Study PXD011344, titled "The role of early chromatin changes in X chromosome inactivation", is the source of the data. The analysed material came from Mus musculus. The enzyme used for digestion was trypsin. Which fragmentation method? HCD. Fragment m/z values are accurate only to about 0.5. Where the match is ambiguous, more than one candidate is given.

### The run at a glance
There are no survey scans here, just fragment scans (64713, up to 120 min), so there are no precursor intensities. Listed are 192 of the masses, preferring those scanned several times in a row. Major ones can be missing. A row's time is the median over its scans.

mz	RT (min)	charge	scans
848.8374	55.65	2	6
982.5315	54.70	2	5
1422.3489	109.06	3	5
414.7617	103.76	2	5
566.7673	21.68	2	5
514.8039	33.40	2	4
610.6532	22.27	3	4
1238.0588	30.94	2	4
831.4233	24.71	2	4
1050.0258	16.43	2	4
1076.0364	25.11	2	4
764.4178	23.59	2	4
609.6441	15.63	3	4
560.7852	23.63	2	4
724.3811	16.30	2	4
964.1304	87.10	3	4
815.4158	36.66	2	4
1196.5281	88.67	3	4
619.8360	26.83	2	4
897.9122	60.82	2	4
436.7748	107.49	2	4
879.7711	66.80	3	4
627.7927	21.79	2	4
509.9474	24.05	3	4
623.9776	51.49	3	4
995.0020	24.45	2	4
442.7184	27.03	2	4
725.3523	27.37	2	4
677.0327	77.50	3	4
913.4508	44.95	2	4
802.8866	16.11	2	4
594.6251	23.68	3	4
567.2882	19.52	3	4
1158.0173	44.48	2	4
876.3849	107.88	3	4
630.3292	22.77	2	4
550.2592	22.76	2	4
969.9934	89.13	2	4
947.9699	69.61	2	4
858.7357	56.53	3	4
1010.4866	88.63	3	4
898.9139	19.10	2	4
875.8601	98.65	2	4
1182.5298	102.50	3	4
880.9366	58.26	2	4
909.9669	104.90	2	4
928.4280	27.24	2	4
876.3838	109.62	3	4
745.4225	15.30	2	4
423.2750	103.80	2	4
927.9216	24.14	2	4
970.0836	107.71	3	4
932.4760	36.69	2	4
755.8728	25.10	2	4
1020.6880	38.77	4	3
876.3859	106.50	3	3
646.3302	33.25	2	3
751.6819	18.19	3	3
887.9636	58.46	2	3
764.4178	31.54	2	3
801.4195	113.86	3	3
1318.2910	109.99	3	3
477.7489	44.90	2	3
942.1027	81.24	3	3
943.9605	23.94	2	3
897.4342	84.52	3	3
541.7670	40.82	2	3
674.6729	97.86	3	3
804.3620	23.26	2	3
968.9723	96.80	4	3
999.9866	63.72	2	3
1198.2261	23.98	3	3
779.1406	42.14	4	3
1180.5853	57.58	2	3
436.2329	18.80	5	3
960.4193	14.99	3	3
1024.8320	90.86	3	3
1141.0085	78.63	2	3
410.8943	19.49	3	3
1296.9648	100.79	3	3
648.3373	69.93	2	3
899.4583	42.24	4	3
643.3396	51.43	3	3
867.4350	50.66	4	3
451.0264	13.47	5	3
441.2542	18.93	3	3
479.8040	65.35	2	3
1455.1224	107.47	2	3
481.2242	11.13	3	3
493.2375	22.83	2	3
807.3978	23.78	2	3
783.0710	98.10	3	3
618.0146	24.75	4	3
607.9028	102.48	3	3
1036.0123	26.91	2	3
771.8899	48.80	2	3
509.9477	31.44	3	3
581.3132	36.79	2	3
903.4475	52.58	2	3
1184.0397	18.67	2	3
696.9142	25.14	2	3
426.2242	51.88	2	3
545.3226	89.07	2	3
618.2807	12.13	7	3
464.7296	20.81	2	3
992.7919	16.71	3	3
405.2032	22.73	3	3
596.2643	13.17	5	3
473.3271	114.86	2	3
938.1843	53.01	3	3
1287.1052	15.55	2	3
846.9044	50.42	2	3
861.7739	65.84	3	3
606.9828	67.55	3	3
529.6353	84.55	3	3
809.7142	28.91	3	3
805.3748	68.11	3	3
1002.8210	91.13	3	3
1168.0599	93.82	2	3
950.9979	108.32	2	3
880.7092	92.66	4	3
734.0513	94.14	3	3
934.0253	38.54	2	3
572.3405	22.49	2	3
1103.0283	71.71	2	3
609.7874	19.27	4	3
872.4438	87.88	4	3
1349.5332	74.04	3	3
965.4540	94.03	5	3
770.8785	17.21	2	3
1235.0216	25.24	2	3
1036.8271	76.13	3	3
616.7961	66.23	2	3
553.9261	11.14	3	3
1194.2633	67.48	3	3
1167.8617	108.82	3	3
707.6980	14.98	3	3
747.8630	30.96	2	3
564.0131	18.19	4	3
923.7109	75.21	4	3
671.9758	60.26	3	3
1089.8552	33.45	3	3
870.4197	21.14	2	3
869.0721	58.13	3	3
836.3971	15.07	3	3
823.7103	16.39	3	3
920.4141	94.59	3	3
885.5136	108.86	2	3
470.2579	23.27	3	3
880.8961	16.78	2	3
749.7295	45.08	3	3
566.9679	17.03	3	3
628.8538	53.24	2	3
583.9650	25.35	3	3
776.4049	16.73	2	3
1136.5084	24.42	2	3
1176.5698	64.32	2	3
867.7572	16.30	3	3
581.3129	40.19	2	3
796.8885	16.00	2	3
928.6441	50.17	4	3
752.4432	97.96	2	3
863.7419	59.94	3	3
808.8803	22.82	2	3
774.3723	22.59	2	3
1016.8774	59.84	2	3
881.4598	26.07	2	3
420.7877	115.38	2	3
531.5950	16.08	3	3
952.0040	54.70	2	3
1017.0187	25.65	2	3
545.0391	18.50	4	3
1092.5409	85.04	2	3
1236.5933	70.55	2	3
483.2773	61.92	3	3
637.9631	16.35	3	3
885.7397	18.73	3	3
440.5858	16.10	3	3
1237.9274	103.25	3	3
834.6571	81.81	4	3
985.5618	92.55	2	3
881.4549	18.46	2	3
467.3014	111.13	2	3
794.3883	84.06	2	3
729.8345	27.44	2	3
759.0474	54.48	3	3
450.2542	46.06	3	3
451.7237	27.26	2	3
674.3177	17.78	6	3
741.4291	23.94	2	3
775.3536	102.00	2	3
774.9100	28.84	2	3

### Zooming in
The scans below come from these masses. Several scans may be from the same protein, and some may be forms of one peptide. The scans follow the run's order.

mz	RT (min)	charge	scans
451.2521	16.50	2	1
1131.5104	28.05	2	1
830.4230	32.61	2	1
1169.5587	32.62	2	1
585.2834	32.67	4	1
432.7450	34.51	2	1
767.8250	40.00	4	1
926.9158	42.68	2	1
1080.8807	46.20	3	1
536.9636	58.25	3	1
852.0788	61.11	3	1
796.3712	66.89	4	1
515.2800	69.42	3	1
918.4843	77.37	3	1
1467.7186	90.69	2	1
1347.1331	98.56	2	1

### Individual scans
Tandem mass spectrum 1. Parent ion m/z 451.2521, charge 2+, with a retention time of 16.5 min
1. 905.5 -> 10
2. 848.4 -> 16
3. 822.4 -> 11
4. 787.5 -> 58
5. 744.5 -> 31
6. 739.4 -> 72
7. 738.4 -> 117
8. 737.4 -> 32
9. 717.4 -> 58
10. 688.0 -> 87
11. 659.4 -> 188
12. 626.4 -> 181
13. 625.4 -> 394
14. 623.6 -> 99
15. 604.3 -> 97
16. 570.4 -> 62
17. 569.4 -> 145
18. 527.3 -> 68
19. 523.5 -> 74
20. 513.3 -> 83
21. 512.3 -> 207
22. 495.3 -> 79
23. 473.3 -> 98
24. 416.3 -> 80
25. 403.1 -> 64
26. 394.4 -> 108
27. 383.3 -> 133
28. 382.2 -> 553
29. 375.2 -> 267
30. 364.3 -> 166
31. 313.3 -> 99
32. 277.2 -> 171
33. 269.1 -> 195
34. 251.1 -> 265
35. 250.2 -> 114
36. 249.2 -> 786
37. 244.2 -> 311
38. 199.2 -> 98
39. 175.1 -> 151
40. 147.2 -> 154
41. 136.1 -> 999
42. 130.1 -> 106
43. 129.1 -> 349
Best match: YIIHMPK, firm, 99%
Peak labels:
249.2 a2
625.4 y5
129.1 y1-H2O
244.2 y2
375.2 y3
512.3 y4
626.4 y5+i
277.2 b2
147.2 y1
738.4 y6
313.3 y5^2
513.3 y4+i
495.3 y4-NH3
739.4 y6+i
527.3 b4
737.4 b6-H2O

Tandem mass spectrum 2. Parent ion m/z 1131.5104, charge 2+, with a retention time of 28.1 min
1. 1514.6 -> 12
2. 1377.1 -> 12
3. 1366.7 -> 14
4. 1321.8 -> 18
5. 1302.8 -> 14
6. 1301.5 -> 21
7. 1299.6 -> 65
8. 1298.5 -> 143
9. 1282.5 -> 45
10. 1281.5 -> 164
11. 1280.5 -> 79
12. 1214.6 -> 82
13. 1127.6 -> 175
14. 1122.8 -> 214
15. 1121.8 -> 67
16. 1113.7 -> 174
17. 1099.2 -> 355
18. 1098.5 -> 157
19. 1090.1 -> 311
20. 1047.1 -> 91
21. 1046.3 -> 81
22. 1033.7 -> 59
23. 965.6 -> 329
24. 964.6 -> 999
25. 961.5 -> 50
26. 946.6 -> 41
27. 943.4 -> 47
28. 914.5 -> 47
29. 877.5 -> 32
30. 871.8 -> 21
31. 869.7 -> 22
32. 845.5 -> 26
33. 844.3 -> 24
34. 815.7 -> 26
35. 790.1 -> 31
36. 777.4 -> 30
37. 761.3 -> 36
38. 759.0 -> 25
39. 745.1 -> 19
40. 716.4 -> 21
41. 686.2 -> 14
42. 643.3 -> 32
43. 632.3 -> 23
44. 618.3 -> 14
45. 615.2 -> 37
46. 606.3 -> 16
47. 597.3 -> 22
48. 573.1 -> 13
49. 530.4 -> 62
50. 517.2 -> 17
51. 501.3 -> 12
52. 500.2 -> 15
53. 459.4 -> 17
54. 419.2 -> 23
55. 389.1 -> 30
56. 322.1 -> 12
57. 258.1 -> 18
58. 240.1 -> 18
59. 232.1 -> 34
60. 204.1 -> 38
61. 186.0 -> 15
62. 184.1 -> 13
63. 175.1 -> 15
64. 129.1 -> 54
Best match: QMEKDETVSDC[+31.9898]SPHIANIGR, good, 90%
Peak labels:
964.6 y9
965.6 y9+i
1122.8 parent-H2O^2
1281.5 b11-NH3
1298.5 b11
1214.6 y11
1280.5 b11-H2O
1299.6 b11+i
530.4 y5
961.5 b8
943.4 b8-H2O
1282.5 b11-NH3+i
946.6 y9-H2O
615.2 b5-NH3
761.3 b6
643.3 y6
877.5 y8
389.1 b3
844.3 b7-H2O
632.3 b5
1301.5 y12
517.2 b4
175.1 y1
500.2 b4-NH3

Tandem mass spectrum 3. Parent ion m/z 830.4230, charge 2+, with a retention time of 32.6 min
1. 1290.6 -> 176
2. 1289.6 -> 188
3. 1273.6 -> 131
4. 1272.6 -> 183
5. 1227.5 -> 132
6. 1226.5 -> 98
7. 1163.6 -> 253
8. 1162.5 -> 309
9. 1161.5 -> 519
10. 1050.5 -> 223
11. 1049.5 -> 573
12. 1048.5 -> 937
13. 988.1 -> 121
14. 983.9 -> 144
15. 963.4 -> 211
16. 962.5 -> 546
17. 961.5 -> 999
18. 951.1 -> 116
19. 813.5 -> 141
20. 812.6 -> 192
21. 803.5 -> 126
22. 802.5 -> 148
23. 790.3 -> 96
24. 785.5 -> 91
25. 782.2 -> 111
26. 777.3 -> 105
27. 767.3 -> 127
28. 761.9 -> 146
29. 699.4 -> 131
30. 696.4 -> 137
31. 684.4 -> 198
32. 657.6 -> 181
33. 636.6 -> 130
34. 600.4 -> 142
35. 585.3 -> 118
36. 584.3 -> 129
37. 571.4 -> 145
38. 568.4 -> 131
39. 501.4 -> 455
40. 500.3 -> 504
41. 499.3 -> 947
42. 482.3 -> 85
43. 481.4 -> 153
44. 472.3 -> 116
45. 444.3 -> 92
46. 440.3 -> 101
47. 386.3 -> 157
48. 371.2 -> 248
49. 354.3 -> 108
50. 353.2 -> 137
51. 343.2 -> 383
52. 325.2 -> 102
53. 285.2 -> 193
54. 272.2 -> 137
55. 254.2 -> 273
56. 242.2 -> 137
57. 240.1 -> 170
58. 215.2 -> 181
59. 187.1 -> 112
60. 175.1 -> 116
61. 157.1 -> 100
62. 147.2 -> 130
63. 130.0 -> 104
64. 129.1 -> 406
Best match: LTGVQLSPSNQQEMK, firm, 99%
Peak labels:
961.5 y8
499.3 b5
1048.5 y9
1049.5 y9+i
962.5 y8+i
1161.5 y10
129.1 y1-H2O
343.2 a4
1162.5 y10+i
254.2 b3-H2O
371.2 b4
1289.6 y11
1272.6 y11-NH3
215.2 b2
1290.6 y11+i
481.4 b5-H2O or y8^2
272.2 b3
353.2 b4-H2O
699.4 b7
1273.6 y11-NH3+i
147.2 y1
584.3 a6
187.1 a2
777.3 y6

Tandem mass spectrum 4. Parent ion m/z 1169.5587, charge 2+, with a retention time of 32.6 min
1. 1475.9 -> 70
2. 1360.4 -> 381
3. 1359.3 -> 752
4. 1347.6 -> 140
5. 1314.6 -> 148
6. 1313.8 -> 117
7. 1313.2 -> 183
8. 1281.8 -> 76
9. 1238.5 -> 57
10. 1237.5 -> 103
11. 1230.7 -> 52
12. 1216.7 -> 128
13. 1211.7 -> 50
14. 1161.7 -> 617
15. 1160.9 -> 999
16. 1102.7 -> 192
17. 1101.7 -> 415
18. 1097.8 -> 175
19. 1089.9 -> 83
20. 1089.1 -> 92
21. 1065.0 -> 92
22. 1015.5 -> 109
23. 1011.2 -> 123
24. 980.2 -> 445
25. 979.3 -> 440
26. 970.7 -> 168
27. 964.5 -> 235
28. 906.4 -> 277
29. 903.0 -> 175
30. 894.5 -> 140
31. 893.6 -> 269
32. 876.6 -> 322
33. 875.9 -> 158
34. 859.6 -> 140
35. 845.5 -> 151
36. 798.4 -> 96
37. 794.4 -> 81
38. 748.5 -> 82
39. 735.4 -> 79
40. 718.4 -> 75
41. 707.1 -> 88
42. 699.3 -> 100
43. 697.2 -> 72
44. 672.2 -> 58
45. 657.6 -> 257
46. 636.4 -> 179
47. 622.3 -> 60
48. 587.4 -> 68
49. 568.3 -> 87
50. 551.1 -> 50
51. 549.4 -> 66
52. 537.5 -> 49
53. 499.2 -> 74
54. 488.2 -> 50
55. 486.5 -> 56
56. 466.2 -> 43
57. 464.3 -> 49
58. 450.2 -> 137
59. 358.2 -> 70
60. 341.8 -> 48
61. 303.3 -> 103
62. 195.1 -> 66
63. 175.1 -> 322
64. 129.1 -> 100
Best match: GSSSSESLGAQMDHAGTVSVFKR, firm, 99%
Peak labels:
1160.9 parent-H2O^2
1101.7 y10
876.6 y8-NH3
175.1 y1
893.6 y8
964.5 y9
1102.7 y10+i
636.4 y5
1097.8 y21^2
845.5 b10-H2O
1347.6 y12
894.5 y8+i
450.2 y3
1216.7 y11
1237.5 b13
303.3 y2
718.4 y6-NH3
1475.9 y13
549.4 y4
622.3 b7
1238.5 b13+i

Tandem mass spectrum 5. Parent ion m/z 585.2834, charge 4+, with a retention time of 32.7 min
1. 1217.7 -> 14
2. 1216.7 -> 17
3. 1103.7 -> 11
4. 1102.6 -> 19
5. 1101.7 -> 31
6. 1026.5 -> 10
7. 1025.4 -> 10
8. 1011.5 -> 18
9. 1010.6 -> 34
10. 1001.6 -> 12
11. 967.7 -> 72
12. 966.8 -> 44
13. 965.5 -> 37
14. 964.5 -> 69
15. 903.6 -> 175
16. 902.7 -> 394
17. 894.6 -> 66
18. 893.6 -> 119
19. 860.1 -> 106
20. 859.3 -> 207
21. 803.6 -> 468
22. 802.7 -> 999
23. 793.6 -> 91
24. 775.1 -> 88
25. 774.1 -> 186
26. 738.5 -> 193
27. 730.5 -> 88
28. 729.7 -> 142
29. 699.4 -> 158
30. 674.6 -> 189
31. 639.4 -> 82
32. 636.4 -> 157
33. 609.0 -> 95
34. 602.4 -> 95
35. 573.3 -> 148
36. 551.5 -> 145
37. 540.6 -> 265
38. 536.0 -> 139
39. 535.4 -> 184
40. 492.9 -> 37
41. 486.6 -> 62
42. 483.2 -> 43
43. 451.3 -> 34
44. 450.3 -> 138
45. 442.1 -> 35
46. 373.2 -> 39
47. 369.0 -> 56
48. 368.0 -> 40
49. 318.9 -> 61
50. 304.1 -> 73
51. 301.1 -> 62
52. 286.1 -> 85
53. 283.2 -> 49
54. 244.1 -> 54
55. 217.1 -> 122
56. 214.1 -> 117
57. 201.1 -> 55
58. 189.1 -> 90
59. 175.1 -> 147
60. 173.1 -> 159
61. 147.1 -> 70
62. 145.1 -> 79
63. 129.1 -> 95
The same neutral mass as scan 4, at another charge and at about the same time. The peaks in common include scan 4's y1, y3, y5, y8, y9, y10 and y11.
Best match: GSSSSESLGAQMDHAGTVSVFKR, firm, 99%
Peak labels:
802.7 y15^2 or b17^2
902.7 y17^2
859.3 y16^2
738.5 y13^2
674.6 y12^2
774.1 y14^2
535.4 y15^3 or b6
636.4 y5
573.3 y16^3
175.1 y1
551.5 y10^2
450.3 y3
893.6 y8
214.1 b3-H2O
602.4 y17^3
609.0 y11^2
793.6 y15-H2O^2 or b17-H2O^2
286.1 y2-NH3
145.1 b2
964.5 y9
894.6 y8+i
301.1 b4-H2O
318.9 y5^2
965.5 y9+i
451.3 y3+i
1010.6 y19^2
1101.7 y10
1102.6 y10+i
1216.7 y11
1217.7 y11+i

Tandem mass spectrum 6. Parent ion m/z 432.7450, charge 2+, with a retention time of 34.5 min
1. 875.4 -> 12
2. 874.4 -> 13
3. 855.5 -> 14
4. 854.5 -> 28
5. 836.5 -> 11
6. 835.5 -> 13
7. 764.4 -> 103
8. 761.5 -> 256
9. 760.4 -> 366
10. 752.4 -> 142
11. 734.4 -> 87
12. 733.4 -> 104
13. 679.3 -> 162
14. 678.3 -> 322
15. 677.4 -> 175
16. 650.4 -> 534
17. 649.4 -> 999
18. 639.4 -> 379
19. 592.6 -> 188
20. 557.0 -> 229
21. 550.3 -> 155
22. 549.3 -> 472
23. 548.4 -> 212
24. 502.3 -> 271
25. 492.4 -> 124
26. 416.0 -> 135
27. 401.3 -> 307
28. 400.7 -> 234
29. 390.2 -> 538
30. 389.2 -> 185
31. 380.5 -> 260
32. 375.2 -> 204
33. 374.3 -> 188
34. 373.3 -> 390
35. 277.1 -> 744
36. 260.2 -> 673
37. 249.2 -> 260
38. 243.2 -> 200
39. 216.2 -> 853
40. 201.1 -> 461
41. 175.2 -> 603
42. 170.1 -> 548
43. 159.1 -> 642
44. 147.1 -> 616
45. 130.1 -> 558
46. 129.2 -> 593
Best match: SQFEILK, good, 90%; or SQFELLK, speculative, 5%
Leucine and isoleucine cannot be told apart here.
Peak labels, taking the likeliest candidate:
649.4 y5
216.2 b2
260.2 y2
147.1 y1
129.2 y1-H2O
650.4 y5+i
373.3 y3
502.3 y4
243.2 y2-NH3
389.2 y6^2

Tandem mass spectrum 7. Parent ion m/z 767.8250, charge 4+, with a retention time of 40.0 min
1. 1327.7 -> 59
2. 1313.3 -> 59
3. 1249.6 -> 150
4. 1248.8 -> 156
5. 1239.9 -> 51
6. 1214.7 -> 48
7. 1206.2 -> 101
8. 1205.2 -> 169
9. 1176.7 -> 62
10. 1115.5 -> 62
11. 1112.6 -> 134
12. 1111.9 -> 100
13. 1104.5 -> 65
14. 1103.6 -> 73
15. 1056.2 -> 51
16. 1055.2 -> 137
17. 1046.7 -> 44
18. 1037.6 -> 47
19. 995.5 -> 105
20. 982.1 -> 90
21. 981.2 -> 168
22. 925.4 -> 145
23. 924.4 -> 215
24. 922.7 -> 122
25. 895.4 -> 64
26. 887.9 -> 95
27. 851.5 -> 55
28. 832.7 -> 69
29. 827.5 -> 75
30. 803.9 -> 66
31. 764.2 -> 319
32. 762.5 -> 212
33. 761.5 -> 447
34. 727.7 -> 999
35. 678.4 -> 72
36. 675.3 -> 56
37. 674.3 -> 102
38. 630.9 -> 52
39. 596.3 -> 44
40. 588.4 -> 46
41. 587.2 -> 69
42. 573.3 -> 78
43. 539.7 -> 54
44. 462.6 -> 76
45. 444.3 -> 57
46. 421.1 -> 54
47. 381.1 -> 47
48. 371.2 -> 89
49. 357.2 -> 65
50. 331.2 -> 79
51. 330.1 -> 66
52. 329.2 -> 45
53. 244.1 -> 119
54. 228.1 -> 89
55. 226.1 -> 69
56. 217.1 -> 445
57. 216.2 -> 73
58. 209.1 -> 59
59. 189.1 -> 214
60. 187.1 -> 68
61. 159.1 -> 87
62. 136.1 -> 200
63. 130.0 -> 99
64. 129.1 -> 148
Best match: SELNESGEDFGEVHENWNAYSSSEHSK, firm, 99%
Peak labels:
761.5 y7
217.1 b2
924.4 y8
189.1 a2
762.5 y7+i
136.1 imm. Y
1205.2 y21^2
981.2 y17^2
1248.8 y22^2
129.1 y1-H2O
925.4 y8+i
995.5 y9
674.3 y6
1111.9 y19^2
371.2 y3
159.1 imm. W
573.3 b5
216.2 y2-H2O
587.2 y5
330.1 b3
1176.7 y20^2
1313.3 y23^2
444.3 b4
675.3 y6+i
1037.6 b18^2
381.1 y7^2

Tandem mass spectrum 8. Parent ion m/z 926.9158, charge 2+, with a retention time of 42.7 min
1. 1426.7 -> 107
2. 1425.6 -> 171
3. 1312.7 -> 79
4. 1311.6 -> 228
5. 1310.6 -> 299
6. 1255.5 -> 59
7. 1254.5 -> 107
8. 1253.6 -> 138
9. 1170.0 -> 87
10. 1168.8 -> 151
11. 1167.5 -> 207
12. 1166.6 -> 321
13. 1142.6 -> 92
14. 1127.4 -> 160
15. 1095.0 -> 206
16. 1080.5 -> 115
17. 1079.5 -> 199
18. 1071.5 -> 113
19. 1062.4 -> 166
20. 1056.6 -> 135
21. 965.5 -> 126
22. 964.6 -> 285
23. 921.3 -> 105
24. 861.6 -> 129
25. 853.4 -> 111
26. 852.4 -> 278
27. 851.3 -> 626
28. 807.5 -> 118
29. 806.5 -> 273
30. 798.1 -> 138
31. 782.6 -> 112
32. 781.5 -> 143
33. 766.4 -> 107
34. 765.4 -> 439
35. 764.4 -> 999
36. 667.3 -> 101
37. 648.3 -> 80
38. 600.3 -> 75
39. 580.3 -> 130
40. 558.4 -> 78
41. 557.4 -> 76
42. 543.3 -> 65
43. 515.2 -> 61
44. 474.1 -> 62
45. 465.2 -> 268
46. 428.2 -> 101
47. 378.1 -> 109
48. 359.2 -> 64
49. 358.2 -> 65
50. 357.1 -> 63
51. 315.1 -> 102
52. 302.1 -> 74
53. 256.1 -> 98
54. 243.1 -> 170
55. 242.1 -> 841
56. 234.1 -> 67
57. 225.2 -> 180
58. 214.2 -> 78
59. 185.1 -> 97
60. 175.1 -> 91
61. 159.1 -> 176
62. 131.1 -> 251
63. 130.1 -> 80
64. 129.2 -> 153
Best match: LQWDGSSDLSPSDSGSSK, firm, 99%
Peak labels:
764.4 y8
242.1 b2
851.3 y9
765.4 y8+i
1166.6 y12
1310.6 y14
964.6 y10
852.4 y9+i
806.5 y16^2
465.2 y5
1311.6 y14+i
1167.5 y12+i
1079.5 y11
225.2 b2-NH3
159.1 imm. W
1425.6 y15
129.2 y1-H2O
1253.6 y13
580.3 y6
965.5 y10+i
1080.5 y11+i
1071.5 b10-H2O
378.1 y4
1426.7 y15+i
1254.5 y13+i
428.2 b3
667.3 y7
214.2 a2
600.3 b5
234.1 y2
543.3 b4
515.2 a4

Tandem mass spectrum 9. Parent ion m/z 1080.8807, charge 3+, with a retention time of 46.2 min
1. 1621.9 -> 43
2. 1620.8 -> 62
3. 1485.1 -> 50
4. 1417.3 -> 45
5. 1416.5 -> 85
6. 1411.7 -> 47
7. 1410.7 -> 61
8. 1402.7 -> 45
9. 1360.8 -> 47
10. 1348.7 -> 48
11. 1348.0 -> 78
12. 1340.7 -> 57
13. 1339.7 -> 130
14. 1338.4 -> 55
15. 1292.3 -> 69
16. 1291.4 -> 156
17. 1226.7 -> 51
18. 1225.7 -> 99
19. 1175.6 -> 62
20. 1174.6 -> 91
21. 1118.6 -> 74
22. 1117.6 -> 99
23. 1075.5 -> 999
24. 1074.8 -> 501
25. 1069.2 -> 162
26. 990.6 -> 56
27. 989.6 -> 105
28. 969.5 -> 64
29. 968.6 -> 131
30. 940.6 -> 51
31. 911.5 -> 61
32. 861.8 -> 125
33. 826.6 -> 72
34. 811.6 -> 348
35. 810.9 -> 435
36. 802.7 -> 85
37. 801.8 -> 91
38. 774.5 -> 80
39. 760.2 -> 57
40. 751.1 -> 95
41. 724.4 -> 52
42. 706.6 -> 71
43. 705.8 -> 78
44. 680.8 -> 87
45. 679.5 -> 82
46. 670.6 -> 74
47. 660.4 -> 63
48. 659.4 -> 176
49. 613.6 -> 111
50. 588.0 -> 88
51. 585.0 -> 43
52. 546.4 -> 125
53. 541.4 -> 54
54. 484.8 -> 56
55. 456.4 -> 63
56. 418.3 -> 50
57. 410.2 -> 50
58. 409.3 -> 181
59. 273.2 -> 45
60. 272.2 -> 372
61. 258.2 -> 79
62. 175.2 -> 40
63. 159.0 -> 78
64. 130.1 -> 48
Best match: no reliable match

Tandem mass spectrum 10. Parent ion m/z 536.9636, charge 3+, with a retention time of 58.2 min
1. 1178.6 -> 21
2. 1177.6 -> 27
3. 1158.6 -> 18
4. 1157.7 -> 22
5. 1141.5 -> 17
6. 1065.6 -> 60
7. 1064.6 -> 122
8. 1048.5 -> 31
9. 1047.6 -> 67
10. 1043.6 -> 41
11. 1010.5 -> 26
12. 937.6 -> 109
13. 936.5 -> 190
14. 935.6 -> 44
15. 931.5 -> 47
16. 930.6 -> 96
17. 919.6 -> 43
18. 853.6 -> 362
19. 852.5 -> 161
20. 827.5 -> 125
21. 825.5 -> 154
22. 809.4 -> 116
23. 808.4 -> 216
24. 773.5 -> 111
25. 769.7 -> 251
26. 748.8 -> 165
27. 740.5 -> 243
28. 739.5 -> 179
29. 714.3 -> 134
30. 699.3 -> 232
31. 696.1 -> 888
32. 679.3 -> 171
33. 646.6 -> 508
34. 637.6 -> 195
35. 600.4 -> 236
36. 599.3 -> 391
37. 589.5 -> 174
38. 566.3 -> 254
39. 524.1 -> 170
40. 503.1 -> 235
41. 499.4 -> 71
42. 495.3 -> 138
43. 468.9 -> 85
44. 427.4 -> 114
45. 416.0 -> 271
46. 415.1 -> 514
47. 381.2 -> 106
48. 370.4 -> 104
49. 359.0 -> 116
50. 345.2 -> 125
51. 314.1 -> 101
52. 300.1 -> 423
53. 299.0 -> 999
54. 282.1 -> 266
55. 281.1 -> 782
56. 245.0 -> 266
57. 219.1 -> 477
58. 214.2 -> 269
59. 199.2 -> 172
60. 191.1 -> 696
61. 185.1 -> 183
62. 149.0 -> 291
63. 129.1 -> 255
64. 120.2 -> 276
Best match: AFVNIQKELANFSK, firm, 99%
Peak labels:
696.1 y12^2
191.1 a2
646.6 y11^2
219.1 b2
120.2 imm. F
129.1 y1-H2O
566.3 y5
769.7 y13^2
808.4 y7
637.6 y11-H2O^2
936.5 y8
589.5 y10^2
679.3 y6
495.3 y4
1064.6 y9
809.4 y7+i
937.6 y8+i
381.2 y3
930.6 b8
468.9 y8^2
1047.6 y9-NH3
1065.6 y9+i
931.5 b8+i
919.6 y8-NH3
1043.6 b9
1048.5 y9-NH3+i
1177.6 y10
1178.6 y10+i

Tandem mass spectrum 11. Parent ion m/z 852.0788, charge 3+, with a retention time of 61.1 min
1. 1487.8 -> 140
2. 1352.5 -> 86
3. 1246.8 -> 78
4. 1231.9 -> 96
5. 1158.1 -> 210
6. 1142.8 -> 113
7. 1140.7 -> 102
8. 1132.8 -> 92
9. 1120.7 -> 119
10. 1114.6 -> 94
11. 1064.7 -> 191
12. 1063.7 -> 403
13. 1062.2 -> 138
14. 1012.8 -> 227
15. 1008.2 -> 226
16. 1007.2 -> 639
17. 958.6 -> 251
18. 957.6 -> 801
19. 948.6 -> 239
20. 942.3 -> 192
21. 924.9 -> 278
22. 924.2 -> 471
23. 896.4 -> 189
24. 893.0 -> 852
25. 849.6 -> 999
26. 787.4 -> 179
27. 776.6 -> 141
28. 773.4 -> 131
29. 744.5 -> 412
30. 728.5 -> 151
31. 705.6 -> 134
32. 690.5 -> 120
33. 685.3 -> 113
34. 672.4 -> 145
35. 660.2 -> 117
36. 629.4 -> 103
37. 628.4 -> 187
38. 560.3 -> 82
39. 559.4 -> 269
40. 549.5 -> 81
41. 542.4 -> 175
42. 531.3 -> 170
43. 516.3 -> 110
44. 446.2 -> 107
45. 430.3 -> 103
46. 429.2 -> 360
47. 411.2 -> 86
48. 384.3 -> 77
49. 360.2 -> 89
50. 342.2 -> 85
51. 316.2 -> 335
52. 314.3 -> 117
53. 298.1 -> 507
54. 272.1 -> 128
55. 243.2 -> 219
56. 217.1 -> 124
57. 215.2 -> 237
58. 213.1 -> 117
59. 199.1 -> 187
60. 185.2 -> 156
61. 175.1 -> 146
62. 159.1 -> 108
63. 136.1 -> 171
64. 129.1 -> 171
Best match: DTVIIVSEPSEDEESHDLPSVTR, firm, 99%
Peak labels:
849.6 y15^2
957.6 y17^2
1007.2 y18^2
298.1 b3-H2O
1063.7 y19^2
429.2 b4
316.2 b3
559.4 y5
948.6 y17-H2O^2
942.3 b17^2
199.1 b2-H2O
787.4 y7
542.4 b5
728.5 b7
175.1 y1
672.4 y6
217.1 b2
430.3 b4+i
1140.7 y10
411.2 b4-H2O
560.3 y5+i

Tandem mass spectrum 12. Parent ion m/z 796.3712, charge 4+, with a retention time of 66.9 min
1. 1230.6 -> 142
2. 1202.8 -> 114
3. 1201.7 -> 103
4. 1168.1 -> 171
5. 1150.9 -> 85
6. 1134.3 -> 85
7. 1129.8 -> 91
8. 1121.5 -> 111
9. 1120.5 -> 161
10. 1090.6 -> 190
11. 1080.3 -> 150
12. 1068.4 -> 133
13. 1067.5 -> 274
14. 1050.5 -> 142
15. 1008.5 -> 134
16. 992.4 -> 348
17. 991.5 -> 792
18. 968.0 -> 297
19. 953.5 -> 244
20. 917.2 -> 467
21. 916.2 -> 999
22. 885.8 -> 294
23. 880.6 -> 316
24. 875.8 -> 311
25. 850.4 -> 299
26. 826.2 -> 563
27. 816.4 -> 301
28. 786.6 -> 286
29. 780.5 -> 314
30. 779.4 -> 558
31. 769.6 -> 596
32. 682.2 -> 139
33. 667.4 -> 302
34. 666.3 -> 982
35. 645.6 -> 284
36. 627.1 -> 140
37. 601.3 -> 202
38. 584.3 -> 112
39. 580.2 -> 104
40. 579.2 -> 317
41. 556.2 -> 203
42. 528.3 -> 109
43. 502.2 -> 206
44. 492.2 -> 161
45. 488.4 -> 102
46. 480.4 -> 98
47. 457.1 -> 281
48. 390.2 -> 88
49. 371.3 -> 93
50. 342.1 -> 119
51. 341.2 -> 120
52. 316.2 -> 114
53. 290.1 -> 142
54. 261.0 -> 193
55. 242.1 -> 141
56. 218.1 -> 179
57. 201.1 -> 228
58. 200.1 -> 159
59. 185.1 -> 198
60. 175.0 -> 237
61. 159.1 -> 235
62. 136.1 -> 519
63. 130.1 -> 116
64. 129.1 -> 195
Best match: FNIHNKYEDYNVIVTTYNCAISSSDDR as its M+1 isotope, good, 90%
Peak labels:
666.3 y6
769.6 b12^2
826.2 b13^2
779.4 y7
136.1 imm. Y
579.2 y5
780.5 y7+i
875.8 b14^2
667.4 y6+i
850.4 y8
1067.5 y10
953.5 y9
175.0 y1
492.2 y4
1230.6 y11
290.1 y2
584.3 b14^3
580.2 y5+i
390.2 y7^2

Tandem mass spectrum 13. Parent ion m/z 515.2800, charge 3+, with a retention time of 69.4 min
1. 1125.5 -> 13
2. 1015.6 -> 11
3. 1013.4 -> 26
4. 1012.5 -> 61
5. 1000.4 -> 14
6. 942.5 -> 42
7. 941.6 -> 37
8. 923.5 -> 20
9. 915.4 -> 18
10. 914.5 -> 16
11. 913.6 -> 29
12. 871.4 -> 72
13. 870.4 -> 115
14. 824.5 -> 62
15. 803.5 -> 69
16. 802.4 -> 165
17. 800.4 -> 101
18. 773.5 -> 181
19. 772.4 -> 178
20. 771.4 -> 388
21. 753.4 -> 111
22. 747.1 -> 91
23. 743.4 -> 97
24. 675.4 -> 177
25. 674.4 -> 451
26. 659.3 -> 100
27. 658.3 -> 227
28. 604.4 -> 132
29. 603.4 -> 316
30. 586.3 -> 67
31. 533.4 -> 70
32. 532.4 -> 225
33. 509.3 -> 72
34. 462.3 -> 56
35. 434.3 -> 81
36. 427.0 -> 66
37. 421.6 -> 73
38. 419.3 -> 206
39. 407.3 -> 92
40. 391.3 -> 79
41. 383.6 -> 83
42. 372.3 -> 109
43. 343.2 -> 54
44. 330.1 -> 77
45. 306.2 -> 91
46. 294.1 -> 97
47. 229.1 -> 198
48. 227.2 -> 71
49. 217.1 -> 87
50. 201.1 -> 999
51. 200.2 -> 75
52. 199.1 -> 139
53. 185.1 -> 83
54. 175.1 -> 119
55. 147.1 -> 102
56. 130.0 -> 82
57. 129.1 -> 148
Best match: EGDREAIVAALLMR, firm, 99%
Peak labels:
674.4 y6
771.4 b7
603.4 y5
658.3 b6
532.4 y4
419.3 y3
773.5 y7
772.4 b7+i
675.4 y6+i
604.4 y5+i
175.1 y1
870.4 b8
753.4 b7-H2O
659.3 b6+i
294.1 b5^2
306.2 y2
509.3 parent-H2O^3
871.4 b8+i
533.4 y4+i
586.3 y5-NH3
1012.5 b10
462.3 b9-H2O^2
941.6 b9
1013.4 b10+i
923.5 b9-H2O
1125.5 b11

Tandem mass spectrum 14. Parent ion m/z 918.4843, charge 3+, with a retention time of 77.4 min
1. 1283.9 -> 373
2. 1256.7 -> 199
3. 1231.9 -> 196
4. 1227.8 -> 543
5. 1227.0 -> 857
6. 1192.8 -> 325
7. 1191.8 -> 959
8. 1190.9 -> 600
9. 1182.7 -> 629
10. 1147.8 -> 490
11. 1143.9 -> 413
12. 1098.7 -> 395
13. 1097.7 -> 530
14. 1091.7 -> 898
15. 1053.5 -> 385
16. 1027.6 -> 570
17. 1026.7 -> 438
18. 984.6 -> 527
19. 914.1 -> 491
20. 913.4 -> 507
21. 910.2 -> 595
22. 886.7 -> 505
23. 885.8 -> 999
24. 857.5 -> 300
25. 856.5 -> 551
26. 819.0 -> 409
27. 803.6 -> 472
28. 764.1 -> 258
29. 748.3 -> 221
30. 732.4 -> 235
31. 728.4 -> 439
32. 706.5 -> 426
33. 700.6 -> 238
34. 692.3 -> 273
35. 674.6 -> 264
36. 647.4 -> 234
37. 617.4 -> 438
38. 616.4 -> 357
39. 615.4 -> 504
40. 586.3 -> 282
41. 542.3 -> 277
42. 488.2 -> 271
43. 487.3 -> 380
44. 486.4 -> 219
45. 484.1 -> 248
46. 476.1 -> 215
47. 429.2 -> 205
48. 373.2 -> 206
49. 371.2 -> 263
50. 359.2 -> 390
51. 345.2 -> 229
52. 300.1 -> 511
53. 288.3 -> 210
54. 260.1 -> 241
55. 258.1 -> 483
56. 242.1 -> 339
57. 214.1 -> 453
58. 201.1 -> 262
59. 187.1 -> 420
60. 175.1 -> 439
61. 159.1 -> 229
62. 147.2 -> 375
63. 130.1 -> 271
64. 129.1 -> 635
Best match: GELASLELQRGDAEGQLQQLQQALR as its M+2 isotope, fair, 65%; or GELASLELQ[+0.9840]RGDAEGQLQQLQQALR as its M+1 isotope, speculative, 20%; or GELASLELQRGDAEGQ[+0.9840]LQQLQQALR as its M+1 isotope, speculative, 15%
A deamidated peptide is hard to tell from a heavier isotope of the unmodified one.
Peak labels, taking the likeliest candidate:
1227.0 y22^2
856.5 y7
1097.7 y9
984.6 y8
300.1 b3
615.4 y5
1147.8 y20^2
175.1 y1
728.4 y6
1026.7 y18^2
706.5 y12^2
187.1 b2
1098.7 y9+i
359.2 y3
487.3 y4
857.5 y7+i
371.2 b4
764.1 b15^2
647.4 y17^3
159.1 a2
288.3 y2

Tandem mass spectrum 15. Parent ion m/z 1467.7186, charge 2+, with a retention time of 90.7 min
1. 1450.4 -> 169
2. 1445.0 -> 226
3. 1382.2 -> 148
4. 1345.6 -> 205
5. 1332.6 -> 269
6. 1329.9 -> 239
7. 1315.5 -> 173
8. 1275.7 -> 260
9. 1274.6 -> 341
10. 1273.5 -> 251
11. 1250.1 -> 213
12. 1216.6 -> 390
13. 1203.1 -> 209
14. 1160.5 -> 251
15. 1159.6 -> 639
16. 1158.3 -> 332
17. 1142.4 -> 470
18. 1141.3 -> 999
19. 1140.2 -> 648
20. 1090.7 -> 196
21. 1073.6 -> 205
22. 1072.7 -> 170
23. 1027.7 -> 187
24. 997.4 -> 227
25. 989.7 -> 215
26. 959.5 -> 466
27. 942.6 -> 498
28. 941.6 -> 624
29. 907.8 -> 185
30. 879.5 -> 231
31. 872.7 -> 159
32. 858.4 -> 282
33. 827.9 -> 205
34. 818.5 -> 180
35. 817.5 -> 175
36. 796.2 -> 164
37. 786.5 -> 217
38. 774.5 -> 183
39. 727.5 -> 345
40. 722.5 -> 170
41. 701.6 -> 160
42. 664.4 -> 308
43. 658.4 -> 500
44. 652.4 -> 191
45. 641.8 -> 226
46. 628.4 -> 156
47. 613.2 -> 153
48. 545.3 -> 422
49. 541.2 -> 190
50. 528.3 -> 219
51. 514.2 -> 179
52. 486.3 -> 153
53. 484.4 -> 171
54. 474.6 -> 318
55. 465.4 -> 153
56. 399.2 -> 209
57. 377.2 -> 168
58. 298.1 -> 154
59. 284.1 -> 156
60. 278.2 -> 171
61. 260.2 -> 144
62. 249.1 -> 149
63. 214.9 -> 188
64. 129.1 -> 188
Best match: LKLEQDMTTVDEADEGSMPADIATLLK, firm, 99%
Peak labels:
1159.6 y11 or b10
941.6 y9
658.4 y6
959.5 b8
545.3 y5
1216.6 y12
727.5 b6
1274.6 b11
474.6 y4
858.4 b7
1275.7 b11+i
997.4 b18^2
528.3 y5-NH3
1345.6 y13
129.1 y1-H2O
484.4 b4
1072.7 y10
260.2 y2

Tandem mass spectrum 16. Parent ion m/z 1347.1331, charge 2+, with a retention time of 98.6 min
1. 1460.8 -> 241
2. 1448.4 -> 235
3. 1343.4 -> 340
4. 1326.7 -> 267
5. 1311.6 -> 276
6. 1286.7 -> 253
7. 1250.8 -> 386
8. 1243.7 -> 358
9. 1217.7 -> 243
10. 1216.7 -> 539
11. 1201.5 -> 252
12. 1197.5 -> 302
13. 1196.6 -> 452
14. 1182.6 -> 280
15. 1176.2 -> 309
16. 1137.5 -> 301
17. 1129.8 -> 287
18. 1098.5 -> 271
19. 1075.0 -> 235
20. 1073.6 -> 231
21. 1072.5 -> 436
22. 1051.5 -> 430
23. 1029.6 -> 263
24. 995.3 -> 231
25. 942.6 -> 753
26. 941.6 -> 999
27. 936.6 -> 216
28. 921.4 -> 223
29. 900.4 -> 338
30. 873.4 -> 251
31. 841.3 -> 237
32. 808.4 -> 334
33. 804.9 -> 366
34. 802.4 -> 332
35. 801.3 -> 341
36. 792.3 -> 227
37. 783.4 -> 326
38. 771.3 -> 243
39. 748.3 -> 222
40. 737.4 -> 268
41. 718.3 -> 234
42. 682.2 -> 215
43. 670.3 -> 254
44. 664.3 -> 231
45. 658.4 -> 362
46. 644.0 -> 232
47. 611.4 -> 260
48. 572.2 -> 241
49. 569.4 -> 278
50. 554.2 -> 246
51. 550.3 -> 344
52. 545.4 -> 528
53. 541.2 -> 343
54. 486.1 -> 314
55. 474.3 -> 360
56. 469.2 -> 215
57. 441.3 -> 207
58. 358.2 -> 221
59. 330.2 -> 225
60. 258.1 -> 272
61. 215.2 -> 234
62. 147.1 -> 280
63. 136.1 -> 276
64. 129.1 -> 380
Against scan 15, the neutral mass is about 241.17 Da lighter. The peaks in common include that scan's y4, y5, y6, y9, y10 and y12. Shifted by that mass: scan 15's b6 to 486.1 (b4 here), b8 to 718.3 (b6 here).
Best match: LEQDMTTVDEADEGSMPADIATLLK, good, 90%
Peak labels:
941.6 y9
942.6 y9+i
1216.7 y12
545.4 y5
1072.5 y10
129.1 y1-H2O
658.4 y6
474.3 y4
801.3 b7-H2O
900.4 b8-H2O
486.1 b4
147.1 y1
1217.7 y12+i
1460.8 y14
718.3 b6
215.2 a2
1073.6 y10+i
664.3 y13-H2O^2
469.2 b4-NH3

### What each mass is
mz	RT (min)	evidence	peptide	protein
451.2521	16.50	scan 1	YIIHMPK	Uncharacterized protein C19orf47 homolog (Q8R3Y5)
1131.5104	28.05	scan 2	QMEKDETVSDC[+31.9898]SPHIANIGR	Capzb
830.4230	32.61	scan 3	LTGVQLSPSNQQEMK	Dixdc1
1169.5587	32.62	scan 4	GSSSSESLGAQMDHAGTVSVFKR	Uncharacterized protein C19orf47 homolog (Q8R3Y5)
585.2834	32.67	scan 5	GSSSSESLGAQMDHAGTVSVFKR	Uncharacterized protein C19orf47 homolog (Q8R3Y5)
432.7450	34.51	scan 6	SQFEILK	Ddx27 (or a close relative)
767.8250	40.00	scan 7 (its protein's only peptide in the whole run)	SELNESGEDFGEVHENWNAYSSSEHSK	Naf1 (rests on one peptide)
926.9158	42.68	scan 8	LQWDGSSDLSPSDSGSSK	Atxn7l3
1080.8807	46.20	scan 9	unassigned	-
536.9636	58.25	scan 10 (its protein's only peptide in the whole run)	AFVNIQKELANFSK	Rbis (rests on one peptide)
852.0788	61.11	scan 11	DTVIIVSEPSEDEESHDLPSVTR	Smarcad1
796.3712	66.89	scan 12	FNIHNKYEDYNVIVTTYNCAISSSDDR as its M+1 isotope	Smarcad1
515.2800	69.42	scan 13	EGDREAIVAALLMR	Ddx27
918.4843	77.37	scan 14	GELASLELQRGDAEGQLQQLQQALR as its M+2 isotope (uncertain)	Crocc
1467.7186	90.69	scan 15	LKLEQDMTTVDEADEGSMPADIATLLK	Smarcad1
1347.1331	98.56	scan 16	LEQDMTTVDEADEGSMPADIATLLK	Smarcad1

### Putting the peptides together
- Scans 1, 4 and 5: 2 peptides of Uncharacterized protein C19orf47 homolog (Q8R3Y5). These scans cover residues 200-206 and 385-407 of its 413 residues.
- Scans 6 and 13: 2 peptides of Probable ATP-dependent RNA helicase DDX27 (Ddx27, Q921N6). These scans cover residues 413-426 and 666-672 of its 760 residues. 1 of the peptides could also come from a close relative.
- Scans 11, 12, 15 and 16: 4 peptides of SWI/SNF-related matrix-associated actin-dependent regulator of chromatin subfamily A containing DEAD/H box 1 (Smarcad1, Q04692). These scans cover residues 118-140, 583-609 and 990-1016 of its 1021 residues.